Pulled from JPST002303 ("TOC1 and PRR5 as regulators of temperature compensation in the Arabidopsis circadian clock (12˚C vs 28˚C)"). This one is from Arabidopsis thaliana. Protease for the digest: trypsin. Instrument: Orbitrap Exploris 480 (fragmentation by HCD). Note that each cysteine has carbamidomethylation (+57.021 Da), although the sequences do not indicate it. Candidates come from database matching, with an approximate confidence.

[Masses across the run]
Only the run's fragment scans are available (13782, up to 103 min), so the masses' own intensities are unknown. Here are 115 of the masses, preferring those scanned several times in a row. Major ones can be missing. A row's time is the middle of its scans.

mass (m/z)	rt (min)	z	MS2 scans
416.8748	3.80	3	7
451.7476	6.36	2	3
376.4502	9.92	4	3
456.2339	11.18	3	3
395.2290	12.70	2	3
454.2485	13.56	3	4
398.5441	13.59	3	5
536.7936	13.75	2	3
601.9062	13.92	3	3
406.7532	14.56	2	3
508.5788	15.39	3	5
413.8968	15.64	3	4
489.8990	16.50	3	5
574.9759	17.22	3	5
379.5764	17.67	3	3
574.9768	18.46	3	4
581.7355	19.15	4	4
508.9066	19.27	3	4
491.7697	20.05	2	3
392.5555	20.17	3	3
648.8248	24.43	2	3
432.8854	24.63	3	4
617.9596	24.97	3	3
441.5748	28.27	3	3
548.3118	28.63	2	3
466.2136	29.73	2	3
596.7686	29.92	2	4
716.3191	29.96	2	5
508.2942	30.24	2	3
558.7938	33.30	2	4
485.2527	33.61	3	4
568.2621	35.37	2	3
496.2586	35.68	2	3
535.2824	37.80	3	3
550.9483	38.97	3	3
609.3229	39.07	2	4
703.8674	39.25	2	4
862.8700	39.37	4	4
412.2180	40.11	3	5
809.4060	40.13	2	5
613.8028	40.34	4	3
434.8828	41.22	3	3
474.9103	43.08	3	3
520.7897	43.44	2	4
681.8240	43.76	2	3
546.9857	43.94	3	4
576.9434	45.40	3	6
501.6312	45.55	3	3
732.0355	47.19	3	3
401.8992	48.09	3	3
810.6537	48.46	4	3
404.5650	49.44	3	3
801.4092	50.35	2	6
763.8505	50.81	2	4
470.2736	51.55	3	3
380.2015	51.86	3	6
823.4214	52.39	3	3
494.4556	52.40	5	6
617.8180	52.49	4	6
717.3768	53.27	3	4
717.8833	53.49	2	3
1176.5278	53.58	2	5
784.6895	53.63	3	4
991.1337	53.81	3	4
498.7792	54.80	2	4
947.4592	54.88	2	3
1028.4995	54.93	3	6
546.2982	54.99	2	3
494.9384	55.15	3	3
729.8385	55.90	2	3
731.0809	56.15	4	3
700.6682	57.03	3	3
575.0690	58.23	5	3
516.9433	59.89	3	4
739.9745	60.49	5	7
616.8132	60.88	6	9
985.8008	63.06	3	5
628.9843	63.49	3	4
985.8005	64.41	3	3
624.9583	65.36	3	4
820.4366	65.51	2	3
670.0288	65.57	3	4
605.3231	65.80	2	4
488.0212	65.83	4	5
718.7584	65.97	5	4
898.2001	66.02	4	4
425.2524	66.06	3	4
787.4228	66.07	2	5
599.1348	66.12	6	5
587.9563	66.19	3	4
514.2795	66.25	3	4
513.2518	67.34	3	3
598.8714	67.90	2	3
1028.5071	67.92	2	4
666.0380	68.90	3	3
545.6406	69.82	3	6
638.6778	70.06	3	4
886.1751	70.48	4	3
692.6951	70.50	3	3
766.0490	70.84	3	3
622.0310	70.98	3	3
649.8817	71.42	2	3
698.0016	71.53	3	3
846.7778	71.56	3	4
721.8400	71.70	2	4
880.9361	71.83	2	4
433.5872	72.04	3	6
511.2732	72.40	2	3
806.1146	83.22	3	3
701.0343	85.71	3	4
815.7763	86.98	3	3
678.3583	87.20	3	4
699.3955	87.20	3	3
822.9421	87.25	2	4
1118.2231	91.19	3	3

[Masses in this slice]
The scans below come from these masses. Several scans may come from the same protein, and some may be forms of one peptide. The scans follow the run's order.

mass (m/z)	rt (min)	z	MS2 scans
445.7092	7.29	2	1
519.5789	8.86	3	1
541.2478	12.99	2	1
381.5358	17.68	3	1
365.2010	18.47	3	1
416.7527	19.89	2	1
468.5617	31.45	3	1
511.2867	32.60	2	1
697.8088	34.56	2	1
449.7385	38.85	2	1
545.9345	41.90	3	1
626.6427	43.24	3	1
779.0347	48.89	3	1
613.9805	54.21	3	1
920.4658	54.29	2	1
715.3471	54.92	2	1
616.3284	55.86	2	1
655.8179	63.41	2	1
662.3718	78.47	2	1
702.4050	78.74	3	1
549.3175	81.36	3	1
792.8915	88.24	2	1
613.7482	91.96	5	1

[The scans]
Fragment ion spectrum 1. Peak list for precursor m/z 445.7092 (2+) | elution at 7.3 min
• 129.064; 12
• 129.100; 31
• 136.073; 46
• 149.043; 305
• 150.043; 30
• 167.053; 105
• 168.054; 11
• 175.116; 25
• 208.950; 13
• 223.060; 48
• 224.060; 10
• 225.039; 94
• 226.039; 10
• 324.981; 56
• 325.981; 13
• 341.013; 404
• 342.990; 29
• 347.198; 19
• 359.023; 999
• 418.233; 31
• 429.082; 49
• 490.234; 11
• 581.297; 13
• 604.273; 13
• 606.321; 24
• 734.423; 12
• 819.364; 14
Interpreted peaks:
ion	m/z
b2	129.06
y1	175.12
y3	490.23
y4	604.27
y7	819.36
Candidates, best first: {"AGGTNWER": "probable"}
Protein: Calmodulin-like protein 12 (CML12, P25071)

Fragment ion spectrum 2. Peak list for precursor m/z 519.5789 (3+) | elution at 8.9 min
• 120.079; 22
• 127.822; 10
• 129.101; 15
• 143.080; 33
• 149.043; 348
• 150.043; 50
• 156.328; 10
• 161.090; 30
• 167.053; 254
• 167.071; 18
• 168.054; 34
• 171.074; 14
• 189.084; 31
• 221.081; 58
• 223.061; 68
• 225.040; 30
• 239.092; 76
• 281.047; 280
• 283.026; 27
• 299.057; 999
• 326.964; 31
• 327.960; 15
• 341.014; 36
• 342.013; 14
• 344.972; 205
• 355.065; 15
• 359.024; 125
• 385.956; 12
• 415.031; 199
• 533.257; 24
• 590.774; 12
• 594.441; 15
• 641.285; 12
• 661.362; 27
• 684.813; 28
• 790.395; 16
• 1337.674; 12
Interpreted peaks:
ion	m/z
F immonium	120.08
a2	161.09
b2-H2O	171.07
b2	189.08
y4	533.26
y9²⁺	590.77
y11²⁺	684.81
y6	790.40
Candidates, best first: {"STSTFDQEKTQER": "probable"}
Protein: Chaperonin CPN60-like 2, mitochondrial (At3g13860, Q93ZM7)

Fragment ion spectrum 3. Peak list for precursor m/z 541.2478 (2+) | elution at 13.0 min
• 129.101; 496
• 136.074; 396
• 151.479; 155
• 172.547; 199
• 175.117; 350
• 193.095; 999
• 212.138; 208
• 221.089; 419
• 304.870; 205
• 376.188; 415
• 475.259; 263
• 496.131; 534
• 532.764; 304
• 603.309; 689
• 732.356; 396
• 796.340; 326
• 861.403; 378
Interpreted peaks:
ion	m/z
Y immonium	136.07
y1	175.12
a2	193.10
b2	221.09
y4	376.19
y5	475.26
y7	603.31
y8	732.36
y9	861.40
Candidates, best first: {"GYEEGAVGSGR": "secure"}
Protein: Outer envelope protein 80, chloroplastic (OEP80, Q9C5J8)

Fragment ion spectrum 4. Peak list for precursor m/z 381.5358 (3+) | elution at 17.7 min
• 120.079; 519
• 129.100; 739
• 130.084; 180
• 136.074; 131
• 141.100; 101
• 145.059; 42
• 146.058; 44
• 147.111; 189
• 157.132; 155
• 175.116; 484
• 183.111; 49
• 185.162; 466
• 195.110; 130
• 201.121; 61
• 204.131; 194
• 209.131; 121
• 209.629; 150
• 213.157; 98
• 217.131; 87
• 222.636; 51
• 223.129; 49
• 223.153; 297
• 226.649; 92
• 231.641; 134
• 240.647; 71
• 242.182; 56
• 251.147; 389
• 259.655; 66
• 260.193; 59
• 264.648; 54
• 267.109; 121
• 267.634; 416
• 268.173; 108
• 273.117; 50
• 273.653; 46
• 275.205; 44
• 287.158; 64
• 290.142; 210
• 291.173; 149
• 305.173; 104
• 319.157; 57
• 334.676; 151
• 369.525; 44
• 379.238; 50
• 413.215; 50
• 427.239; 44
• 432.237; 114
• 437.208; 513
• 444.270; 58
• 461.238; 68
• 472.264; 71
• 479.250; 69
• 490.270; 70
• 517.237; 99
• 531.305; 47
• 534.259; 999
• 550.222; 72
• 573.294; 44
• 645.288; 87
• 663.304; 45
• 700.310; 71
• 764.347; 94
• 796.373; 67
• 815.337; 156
Interpreted peaks:
ion	m/z
F immonium	120.08
y1	175.12
a2	223.15
b4-H2O²⁺	231.64
b4²⁺	240.65
int. LK	242.18
b2	251.15
y4²⁺	267.63
y2-NH3	273.12
y2	290.14
b3	379.24
y3	437.21
y4-NH3	517.24
y4	534.26
y5-H2O	645.29
y5	663.30
y6	764.35
Candidates, best first: {"HLKTEPFDR": "secure"}
Protein: Probable calcium-binding protein CML13 (CML13, Q94AZ4) (or a close relative)

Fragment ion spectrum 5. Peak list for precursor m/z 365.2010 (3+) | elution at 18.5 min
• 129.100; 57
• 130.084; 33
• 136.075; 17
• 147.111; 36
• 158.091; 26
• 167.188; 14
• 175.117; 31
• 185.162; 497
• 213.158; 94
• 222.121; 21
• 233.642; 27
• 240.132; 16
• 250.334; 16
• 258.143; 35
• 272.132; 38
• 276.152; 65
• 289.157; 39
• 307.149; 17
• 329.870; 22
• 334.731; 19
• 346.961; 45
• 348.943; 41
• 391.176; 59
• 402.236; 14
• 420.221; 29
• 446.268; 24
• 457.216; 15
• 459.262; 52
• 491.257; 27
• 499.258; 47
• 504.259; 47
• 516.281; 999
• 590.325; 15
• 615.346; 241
Interpreted peaks:
ion	m/z
y1-H2O	129.10
y1-NH3	130.08
Y immonium	136.08
y1	147.11
b2-NH3	240.13
y2-H2O	258.14
y2	276.15
y3	391.18
b3	420.22
b4	491.26
y4	504.26
b5	590.33
Candidates, best first: {"KQYAVLDEK": "probable"}
Protein: Reticulon-like protein B1 (RTNLB1, Q9SUR3) (or a close relative)

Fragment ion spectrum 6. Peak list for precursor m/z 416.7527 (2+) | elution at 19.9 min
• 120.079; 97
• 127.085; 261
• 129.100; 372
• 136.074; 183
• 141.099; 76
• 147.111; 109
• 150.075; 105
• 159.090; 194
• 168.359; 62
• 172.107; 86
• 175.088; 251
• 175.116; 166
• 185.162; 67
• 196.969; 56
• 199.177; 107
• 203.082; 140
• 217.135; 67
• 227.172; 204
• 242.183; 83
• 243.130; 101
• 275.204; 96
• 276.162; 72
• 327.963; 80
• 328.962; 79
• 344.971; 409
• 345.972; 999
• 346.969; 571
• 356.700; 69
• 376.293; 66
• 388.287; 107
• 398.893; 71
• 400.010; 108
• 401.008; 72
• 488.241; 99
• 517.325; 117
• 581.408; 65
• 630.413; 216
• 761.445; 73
Interpreted peaks:
ion	m/z
y1-H2O	129.10
y1	147.11
a2	175.09
b2	203.08
y2	275.20
y3	388.29
y4	517.33
y5	630.41
y6	761.45
Candidates, best first: {"AMIELKK": "secure"}
Protein: Reticulon-like protein B1 (RTNLB1, Q9SUR3)

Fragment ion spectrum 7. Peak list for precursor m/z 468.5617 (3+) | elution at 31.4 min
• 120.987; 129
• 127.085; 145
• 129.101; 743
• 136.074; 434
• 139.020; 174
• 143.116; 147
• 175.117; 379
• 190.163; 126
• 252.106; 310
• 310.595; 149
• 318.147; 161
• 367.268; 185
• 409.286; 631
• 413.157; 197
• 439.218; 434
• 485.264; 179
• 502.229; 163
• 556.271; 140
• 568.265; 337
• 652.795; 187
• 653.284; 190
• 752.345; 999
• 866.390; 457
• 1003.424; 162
Interpreted peaks:
ion	m/z
a2	129.10
Y immonium	136.07
y1	175.12
int. HN	252.11
b6-NH3²⁺	318.15
y8²⁺	502.23
y4	568.27
y11²⁺	652.80
y6	752.35
y7	866.39
Candidates, best first: {"VGPFHNPSETYR": "secure"}
Protein: Transmembrane 9 superfamily member 2 (TMN2, Q940S0) (or a close relative)

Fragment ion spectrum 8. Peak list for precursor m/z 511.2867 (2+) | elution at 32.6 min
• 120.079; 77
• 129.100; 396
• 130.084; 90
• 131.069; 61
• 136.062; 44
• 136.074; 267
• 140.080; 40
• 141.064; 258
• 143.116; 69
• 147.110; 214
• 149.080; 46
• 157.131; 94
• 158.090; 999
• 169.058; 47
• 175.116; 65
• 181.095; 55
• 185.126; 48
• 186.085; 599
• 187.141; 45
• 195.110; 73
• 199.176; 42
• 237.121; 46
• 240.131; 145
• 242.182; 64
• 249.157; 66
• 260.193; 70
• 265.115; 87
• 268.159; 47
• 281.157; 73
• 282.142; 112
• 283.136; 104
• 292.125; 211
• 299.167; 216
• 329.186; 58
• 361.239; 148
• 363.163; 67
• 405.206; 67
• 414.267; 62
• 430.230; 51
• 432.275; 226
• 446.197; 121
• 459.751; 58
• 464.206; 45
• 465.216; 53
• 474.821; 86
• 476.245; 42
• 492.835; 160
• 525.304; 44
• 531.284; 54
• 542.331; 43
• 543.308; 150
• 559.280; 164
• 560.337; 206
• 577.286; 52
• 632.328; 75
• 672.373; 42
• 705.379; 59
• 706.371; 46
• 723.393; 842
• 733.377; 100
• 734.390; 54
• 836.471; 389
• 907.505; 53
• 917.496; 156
Interpreted peaks:
ion	m/z
y1-H2O	129.10
y1-NH3	130.08
Y immonium	136.07
y1	147.11
int. AL-CO	157.13
a2	158.09
b2-NH3	169.06
int. AL	185.13
b2	186.09
y2-H2O	242.18
y2	260.19
b3-H2O	281.16
b3-NH3	282.14
int. YQ	292.13
b3	299.17
y3	361.24
int. YQA	363.16
int. LYQ	405.21
y4-H2O	414.27
y4	432.28
int. YQAT	464.21
int. ALYQ	476.25
y5-NH3	543.31
y5	560.34
y6-H2O	705.38
y6-NH3	706.37
y6	723.39
y7	836.47
y8	907.51
Candidates, best first: {"NALYQATIK": "secure"}
Protein: 26S proteasome non-ATPase regulatory subunit 6 homolog (RPN7, Q93Y35)

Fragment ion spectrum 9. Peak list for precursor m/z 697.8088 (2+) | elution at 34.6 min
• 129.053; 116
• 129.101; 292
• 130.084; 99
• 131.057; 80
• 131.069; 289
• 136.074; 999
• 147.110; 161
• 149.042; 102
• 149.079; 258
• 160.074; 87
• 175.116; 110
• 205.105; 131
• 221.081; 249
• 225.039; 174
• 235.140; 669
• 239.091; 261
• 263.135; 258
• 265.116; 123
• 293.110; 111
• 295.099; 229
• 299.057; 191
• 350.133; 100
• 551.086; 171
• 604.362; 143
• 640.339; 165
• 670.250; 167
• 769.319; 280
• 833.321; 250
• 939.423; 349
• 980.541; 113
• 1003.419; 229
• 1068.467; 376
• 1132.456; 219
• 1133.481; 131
Interpreted peaks:
ion	m/z
Y immonium	136.07
y1	175.12
a2	235.14
b2	263.14
y5	670.25
y6-CH4SO	769.32
y6	833.32
y8-CH4SO	939.42
y8	1003.42
y9-CH4SO	1068.47
y9	1132.46
Candidates, best first: {"VYEGLYCM[+15.9949]STR": "probable"}
Protein: 26S proteasome non-ATPase regulatory subunit 6 homolog (RPN7, Q93Y35)

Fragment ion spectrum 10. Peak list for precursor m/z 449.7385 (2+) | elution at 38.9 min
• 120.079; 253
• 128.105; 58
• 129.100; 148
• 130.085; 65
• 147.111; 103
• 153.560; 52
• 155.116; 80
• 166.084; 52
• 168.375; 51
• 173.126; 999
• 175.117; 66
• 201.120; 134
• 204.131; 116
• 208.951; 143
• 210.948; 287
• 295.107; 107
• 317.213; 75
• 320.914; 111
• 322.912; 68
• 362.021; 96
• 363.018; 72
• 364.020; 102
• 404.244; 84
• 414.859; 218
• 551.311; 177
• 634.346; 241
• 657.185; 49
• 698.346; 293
Interpreted peaks:
ion	m/z
F immonium	120.08
y1-H2O	129.10
y1-NH3	130.09
y1	147.11
a2	173.13
b2	201.12
y2	204.13
int. M[+15.9949]F	295.11
y3	317.21
y4	404.24
y5	551.31
y6-CH4SO	634.35
y6	698.35
Candidates, best first: {"TVM[+15.9949]FSLGK": "secure"}
Protein: Calmodulin-like protein 12 (CML12, P25071)

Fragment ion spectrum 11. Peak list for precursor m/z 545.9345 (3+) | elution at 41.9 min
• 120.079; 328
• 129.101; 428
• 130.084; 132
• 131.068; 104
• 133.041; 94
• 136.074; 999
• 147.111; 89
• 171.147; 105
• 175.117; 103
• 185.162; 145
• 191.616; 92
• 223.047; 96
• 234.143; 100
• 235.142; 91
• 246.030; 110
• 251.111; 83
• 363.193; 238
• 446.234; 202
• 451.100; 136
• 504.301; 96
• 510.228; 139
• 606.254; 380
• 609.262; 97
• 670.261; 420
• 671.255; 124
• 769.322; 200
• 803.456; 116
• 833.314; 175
Relative to scan 9, the neutral mass is about 241.18 Da heavier. The peaks in common include that scan's y1, y5 and y6.
Interpreted peaks:
ion	m/z
C(cam) immonium	133.04
Y immonium	136.07
y1	175.12
y3	363.19
y4-CH4SO	446.23
y4	510.23
y5	670.26
y6-CH4SO	769.32
b7	803.46
y6	833.31
Candidates, best first: {"LKVYEGLYCM[+15.9949]STR": "probable"}
Protein: 26S proteasome non-ATPase regulatory subunit 6 homolog (RPN7, Q93Y35)

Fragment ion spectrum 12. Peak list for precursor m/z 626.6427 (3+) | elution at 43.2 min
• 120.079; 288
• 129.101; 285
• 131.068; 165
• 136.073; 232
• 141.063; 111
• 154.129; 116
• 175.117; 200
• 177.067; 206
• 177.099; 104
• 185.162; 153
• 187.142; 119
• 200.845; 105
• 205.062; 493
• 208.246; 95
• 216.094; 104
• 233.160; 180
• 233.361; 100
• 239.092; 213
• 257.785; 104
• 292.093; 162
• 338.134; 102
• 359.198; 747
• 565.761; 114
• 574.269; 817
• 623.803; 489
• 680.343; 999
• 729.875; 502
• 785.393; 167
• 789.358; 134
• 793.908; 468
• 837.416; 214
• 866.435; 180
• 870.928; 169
Interpreted peaks:
ion	m/z
F immonium	120.08
b2-CH4SO	141.06
y1	175.12
a2	177.07
b2	205.06
int. SQ	216.09
b3	292.09
y3	359.20
y10-NH3²⁺	565.76
y10²⁺	574.27
y11²⁺	623.80
y12²⁺	680.34
y13²⁺	729.88
y14-NH3²⁺	785.39
y14²⁺	793.91
y15²⁺	837.42
Candidates, best first: {"M[+15.9949]GSQVLVPFRGSEDSPR": "secure"}
Protein: NADH dehydrogenase [ubiquinone] 1 alpha subcomplex subunit 9, mitochondrial (At2g20360, Q9SK66)

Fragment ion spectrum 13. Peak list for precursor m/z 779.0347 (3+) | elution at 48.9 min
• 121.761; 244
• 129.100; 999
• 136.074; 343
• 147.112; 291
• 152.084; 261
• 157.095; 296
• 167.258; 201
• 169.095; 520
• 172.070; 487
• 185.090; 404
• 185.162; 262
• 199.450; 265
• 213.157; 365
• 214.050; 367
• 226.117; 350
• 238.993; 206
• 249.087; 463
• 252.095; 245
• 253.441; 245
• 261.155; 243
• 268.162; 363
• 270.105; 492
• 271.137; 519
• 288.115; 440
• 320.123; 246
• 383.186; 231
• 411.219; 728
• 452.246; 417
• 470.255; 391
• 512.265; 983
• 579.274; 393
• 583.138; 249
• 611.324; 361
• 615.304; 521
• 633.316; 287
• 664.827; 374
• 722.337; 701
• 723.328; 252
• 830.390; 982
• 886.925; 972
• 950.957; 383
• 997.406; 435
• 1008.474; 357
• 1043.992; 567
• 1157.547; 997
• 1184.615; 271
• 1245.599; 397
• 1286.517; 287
Interpreted peaks:
ion	m/z
Y immonium	136.07
b2-CH4SO	185.09
b2	249.09
b3	320.12
y10²⁺	664.83
y11²⁺	722.34
y15²⁺	950.96
y16²⁺	1008.47
y17²⁺	1043.99
Candidates, best first: {"TM[+15.9949]ADKLTDDQITEYRESFR": "probable"}
Protein: Calmodulin-like protein 12 (CML12, P25071)

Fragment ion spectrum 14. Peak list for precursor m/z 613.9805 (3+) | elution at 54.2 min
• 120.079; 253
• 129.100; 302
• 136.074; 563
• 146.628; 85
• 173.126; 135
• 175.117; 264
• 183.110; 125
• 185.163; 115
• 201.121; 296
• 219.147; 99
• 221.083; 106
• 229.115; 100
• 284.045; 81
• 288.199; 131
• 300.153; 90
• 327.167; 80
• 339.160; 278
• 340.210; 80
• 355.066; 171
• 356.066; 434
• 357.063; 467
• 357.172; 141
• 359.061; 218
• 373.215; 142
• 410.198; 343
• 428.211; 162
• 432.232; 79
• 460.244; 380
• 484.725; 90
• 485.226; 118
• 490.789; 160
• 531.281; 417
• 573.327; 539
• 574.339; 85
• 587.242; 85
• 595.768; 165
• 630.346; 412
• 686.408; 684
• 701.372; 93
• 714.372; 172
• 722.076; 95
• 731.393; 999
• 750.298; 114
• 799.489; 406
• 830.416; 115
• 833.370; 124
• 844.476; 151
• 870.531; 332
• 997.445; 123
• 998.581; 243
Interpreted peaks:
ion	m/z
F immonium	120.08
Y immonium	136.07
y1	175.12
a2	219.15
y2	288.20
y4	531.28
y5	630.35
y6-NH3	714.37
y6	731.39
b8	833.37
y7	844.48
Candidates, best first: {"VFDKNGDGYITVNELR": "probable"}
Protein: Calmodulin-like protein 12 (CML12, P25071)
Another precursor seems to contribute: EVQALILSPTR (2+), giving b2 229.12, b3 357.17, y3 373.22, b4 428.21, y4 460.24, y5 573.33, y6 686.41, y7 799.49, y8 870.53, y9 998.58

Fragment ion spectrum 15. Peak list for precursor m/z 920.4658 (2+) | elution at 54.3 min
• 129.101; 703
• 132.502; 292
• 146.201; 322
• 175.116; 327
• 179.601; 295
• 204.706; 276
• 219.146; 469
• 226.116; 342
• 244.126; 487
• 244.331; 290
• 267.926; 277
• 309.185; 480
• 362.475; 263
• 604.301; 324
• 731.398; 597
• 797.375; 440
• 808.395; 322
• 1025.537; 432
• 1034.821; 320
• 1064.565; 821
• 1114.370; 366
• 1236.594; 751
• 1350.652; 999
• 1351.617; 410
Interpreted peaks:
ion	m/z
y1	175.12
a2	219.15
b5	604.30
y6	731.40
y9	1064.57
y12	1350.65
Candidates, best first: {"VFDKNGDGYITVNELR": "probable"}
Protein: Calmodulin-like protein 12 (CML12, P25071)

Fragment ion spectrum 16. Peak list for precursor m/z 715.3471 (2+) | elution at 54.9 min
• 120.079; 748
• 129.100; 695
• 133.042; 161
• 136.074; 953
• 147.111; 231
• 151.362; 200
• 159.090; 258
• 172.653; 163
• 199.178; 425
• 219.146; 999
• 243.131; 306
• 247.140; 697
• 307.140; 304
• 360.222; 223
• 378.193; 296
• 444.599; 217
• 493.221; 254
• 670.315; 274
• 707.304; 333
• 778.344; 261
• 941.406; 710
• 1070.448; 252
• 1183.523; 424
Interpreted peaks:
ion	m/z
F immonium	120.08
y1-H2O	129.10
Y immonium	136.07
y1	147.11
a2	219.15
int. LE	243.13
b2	247.14
b3	360.22
y4	378.19
y5	493.22
y7	707.30
y8	778.34
y9	941.41
y10	1070.45
y11	1183.52
Candidates, best first: {"VFLEYADVDGSSK": "secure"}
Protein: Splicing factor U2af large subunit B (U2AF65B, Q8L716)

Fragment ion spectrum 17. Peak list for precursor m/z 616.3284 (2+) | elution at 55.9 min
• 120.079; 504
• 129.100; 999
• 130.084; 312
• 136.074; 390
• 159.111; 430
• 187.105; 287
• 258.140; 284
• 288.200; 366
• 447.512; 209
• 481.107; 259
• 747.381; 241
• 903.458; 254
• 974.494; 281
Interpreted peaks:
ion	m/z
a2	159.11
b2	187.11
b3	258.14
y2	288.20
y6	747.38
y8	903.46
y9	974.49
Candidates, best first: {"SVAAGVNVMDLR": "probable"}
Protein: Chaperonin CPN60-like 2, mitochondrial (At3g13860, Q93ZM7)

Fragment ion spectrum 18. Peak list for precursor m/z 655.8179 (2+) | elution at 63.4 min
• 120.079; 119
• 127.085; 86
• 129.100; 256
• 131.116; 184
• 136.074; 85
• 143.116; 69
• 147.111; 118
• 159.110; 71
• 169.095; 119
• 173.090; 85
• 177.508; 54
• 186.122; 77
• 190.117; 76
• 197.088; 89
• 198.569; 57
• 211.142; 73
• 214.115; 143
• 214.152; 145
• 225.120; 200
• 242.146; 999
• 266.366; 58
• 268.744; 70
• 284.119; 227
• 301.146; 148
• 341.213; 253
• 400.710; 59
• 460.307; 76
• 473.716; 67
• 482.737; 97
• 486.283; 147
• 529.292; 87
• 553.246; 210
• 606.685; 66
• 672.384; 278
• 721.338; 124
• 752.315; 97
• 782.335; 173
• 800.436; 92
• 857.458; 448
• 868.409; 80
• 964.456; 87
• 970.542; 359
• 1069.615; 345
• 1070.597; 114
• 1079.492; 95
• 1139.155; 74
Interpreted peaks: none
Candidates, best first: no confident match

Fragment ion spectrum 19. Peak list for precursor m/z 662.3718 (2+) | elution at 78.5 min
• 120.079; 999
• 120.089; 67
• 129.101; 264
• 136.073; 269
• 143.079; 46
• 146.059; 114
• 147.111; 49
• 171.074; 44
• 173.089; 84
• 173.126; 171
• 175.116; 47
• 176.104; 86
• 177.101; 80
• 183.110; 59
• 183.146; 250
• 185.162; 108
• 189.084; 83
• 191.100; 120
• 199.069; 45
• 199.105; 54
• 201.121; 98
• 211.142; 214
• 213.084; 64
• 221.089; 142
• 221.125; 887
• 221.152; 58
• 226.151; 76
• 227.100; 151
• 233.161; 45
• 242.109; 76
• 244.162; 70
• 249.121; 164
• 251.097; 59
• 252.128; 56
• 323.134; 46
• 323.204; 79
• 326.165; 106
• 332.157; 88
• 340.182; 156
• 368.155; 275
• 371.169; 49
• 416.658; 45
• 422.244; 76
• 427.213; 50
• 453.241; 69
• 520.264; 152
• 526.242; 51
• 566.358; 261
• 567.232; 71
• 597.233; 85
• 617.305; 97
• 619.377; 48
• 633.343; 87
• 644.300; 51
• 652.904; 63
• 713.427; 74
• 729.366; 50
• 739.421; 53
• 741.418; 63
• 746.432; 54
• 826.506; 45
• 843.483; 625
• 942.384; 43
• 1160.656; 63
Interpreted peaks:
ion	m/z
F immonium	120.08
y1-H2O	129.10
Y immonium	136.07
y1	147.11
b2	221.09
b3	368.16
y9²⁺	422.24
y6	520.26
y7	633.34
y8	746.43
y9	843.48
y12	1160.66
Candidates, best first: {"YGFLPLIGGGTTK": "secure"}
Protein: NADH dehydrogenase [ubiquinone] 1 alpha subcomplex subunit 9, mitochondrial (At2g20360, Q9SK66)

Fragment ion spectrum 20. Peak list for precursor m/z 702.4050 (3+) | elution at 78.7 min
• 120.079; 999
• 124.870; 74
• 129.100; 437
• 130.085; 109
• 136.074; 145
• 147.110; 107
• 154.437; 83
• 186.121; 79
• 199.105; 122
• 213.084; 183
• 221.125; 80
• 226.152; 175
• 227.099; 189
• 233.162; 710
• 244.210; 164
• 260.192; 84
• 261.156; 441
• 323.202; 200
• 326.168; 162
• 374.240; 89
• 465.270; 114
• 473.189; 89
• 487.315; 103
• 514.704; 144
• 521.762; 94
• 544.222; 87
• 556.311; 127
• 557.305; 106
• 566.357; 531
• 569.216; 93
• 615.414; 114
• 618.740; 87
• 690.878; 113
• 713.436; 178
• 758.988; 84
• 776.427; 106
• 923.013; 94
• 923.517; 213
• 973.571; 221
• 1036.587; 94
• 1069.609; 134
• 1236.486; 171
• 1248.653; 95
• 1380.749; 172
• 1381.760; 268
Interpreted peaks:
ion	m/z
F immonium	120.08
y1-H2O	129.10
y1-NH3	130.09
y1	147.11
int. PD	213.08
a2	233.16
y2	260.19
b2	261.16
int. PDI	326.17
b3	374.24
y4	487.32
y5	615.41
y12²⁺	690.88
y16²⁺	923.01
y9	1069.61
b11	1248.65
y12	1380.75
y12+i	1381.76
Candidates, best first: {"LFLLTHPDVPDIEKVQLK": "secure"}
Protein: 26S proteasome non-ATPase regulatory subunit 6 homolog (RPN7, Q93Y35)

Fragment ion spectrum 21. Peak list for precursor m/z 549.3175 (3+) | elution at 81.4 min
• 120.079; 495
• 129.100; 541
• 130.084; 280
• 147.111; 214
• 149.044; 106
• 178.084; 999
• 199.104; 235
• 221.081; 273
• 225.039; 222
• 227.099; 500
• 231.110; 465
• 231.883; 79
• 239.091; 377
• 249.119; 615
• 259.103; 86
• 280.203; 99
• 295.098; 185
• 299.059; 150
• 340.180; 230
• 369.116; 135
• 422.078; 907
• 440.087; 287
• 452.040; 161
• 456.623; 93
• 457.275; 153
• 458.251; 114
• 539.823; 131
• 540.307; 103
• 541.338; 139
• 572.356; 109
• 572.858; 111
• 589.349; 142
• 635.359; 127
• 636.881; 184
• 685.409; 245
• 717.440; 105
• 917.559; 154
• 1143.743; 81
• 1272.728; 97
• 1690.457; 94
Interpreted peaks:
ion	m/z
F immonium	120.08
y1-H2O	129.10
y1-NH3	130.08
y1	147.11
a2	249.12
b2-H2O	259.10
int. PEL	340.18
y12³⁺	457.28
int. SIKE	458.25
y10²⁺	572.36
y10²⁺+i	572.86
y5	589.35
y11²⁺	636.88
y12²⁺	685.41
y6	717.44
y8	917.56
Candidates, best first: {"EFPELLSIKESLIK": "secure"}
Protein: Trifunctional UDP-glucose 4,6-dehydratase/UDP-4-keto-6-deoxy-D-glucose 3,5-epimerase/UDP-4-keto-L-rhamnose-reductase RHM1 (RHM1, Q9SYM5)

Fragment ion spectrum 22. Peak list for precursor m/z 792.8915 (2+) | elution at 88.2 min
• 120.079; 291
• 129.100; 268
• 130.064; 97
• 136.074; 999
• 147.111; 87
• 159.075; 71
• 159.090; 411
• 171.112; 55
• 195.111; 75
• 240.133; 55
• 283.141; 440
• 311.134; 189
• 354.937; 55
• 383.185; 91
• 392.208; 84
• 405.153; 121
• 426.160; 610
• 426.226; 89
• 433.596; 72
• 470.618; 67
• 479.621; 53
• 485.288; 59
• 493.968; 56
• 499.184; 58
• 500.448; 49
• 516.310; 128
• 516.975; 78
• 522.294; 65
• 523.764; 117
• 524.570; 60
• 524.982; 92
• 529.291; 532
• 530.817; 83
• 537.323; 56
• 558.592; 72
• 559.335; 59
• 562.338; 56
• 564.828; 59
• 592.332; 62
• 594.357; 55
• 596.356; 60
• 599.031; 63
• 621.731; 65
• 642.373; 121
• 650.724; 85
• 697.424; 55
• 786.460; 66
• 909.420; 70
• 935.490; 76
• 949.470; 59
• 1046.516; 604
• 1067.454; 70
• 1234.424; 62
Interpreted peaks:
ion	m/z
F immonium	120.08
y1-H2O	129.10
Y immonium	136.07
y1	147.11
a2	283.14
b2	311.13
int. PEGV	383.19
int. PFC	405.15
b3	426.16
y9²⁺	523.76
y5	529.29
y6	642.37
y8	949.47
y9	1046.52
Candidates, best first: {"YFDLPFCIPEGVK": "secure"}
Protein: Transmembrane 9 superfamily member 2 (TMN2, Q940S0) (or a close relative)

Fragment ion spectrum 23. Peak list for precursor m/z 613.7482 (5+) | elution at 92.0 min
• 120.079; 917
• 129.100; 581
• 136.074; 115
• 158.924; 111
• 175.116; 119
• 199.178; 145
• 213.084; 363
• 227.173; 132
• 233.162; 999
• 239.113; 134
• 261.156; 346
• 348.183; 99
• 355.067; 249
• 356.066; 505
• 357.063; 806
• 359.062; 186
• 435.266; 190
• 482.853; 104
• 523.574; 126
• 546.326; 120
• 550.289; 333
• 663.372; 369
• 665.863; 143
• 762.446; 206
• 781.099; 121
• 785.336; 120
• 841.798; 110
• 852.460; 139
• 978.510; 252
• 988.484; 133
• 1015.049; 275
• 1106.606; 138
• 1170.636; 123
Relative to scan 20, the neutral mass is about 959.51 Da heavier. Recurring here: scan 20's b2. Shifted by that mass, divided by the ion's charge: scan 20's y1 to 1106.61 (y9 here), y12²⁺ to 1170.64 (y20²⁺ here).
Interpreted peaks:
ion	m/z
F immonium	120.08
y1	175.12
int. LL-CO	199.18
int. PD	213.08
int. LL	227.17
a2	233.16
int. TH	239.11
b2	261.16
y3	435.27
y4	550.29
y5	663.37
y11-NH3²⁺	665.86
y6	762.45
y8	978.51
y17²⁺	1015.05
y9	1106.61
y20²⁺	1170.64
Candidates, best first: {"LFLLTHPDVPDIEKVQLKSEVLDFIR": "probable"}
Protein: 26S proteasome non-ATPase regulatory subunit 6 homolog (RPN7, Q93Y35)

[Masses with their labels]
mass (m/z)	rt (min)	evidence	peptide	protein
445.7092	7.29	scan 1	AGGTNWER	CML12
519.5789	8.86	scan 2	STSTFDQEKTQER	At3g13860
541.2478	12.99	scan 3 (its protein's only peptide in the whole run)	GYEEGAVGSGR	OEP80 (rests on one peptide)
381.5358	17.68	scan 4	HLKTEPFDR	CML13 (or a close relative)
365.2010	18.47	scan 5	KQYAVLDEK	RTNLB1 (or a close relative)
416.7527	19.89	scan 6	AMIELKK	RTNLB1
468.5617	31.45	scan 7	VGPFHNPSETYR	TMN2 (or a close relative)
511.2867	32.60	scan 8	NALYQATIK	RPN7
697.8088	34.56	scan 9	VYEGLYCM[+15.9949]STR	RPN7
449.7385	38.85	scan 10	TVM[+15.9949]FSLGK	CML12
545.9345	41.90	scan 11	LKVYEGLYCM[+15.9949]STR	RPN7
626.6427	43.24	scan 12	M[+15.9949]GSQVLVPFRGSEDSPR	At2g20360
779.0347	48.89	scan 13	TM[+15.9949]ADKLTDDQITEYRESFR	CML12
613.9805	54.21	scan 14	VFDKNGDGYITVNELR	CML12
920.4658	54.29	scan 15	VFDKNGDGYITVNELR	CML12
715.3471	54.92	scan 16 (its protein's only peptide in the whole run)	VFLEYADVDGSSK	U2AF65B (rests on one peptide)
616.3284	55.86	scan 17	SVAAGVNVMDLR	At3g13860
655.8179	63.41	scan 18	not assigned	-
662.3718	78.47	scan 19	YGFLPLIGGGTTK	At2g20360
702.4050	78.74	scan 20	LFLLTHPDVPDIEKVQLK	RPN7
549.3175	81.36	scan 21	EFPELLSIKESLIK	RHM1
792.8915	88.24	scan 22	YFDLPFCIPEGVK	TMN2 (or a close relative)
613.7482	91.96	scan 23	LFLLTHPDVPDIEKVQLKSEVLDFIR	RPN7

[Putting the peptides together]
- Scans 1, 10, 13, 14 and 15: 4 peptides of Calmodulin-like protein 12 (CML12, P25071). These scans cover residues 89-107, 124-131, 198-213 and 285-292 of its 324 residues.
- Scans 2 and 17: 2 peptides of Chaperonin CPN60-like 2, mitochondrial (At3g13860, Q93ZM7). These scans cover residues 136-147 and 386-398 of its 572 residues.
- Scans 5 and 6: 2 peptides of Reticulon-like protein B1 (RTNLB1, Q9SUR3). These scans cover residues 245-259 of its 275 residues. 1 of the peptides could also come from a close relative.
- Scans 7 and 22: 2 peptides of Transmembrane 9 superfamily member 2 (TMN2, Q940S0). These scans cover residues 44-68 of its 592 residues. Each could also come from a close relative.
- Scans 8, 9, 11, 20 and 23: 5 peptides of 26S proteasome non-ATPase regulatory subunit 6 homolog (RPN7, Q93Y35). These scans cover residues 19-44, 178-190 and 361-369 of its 387 residues.
- Scans 12 and 19: 2 peptides of NADH dehydrogenase [ubiquinone] 1 alpha subcomplex subunit 9, mitochondrial (At2g20360, Q9SK66). These scans cover residues 91-107 and 240-252 of its 402 residues.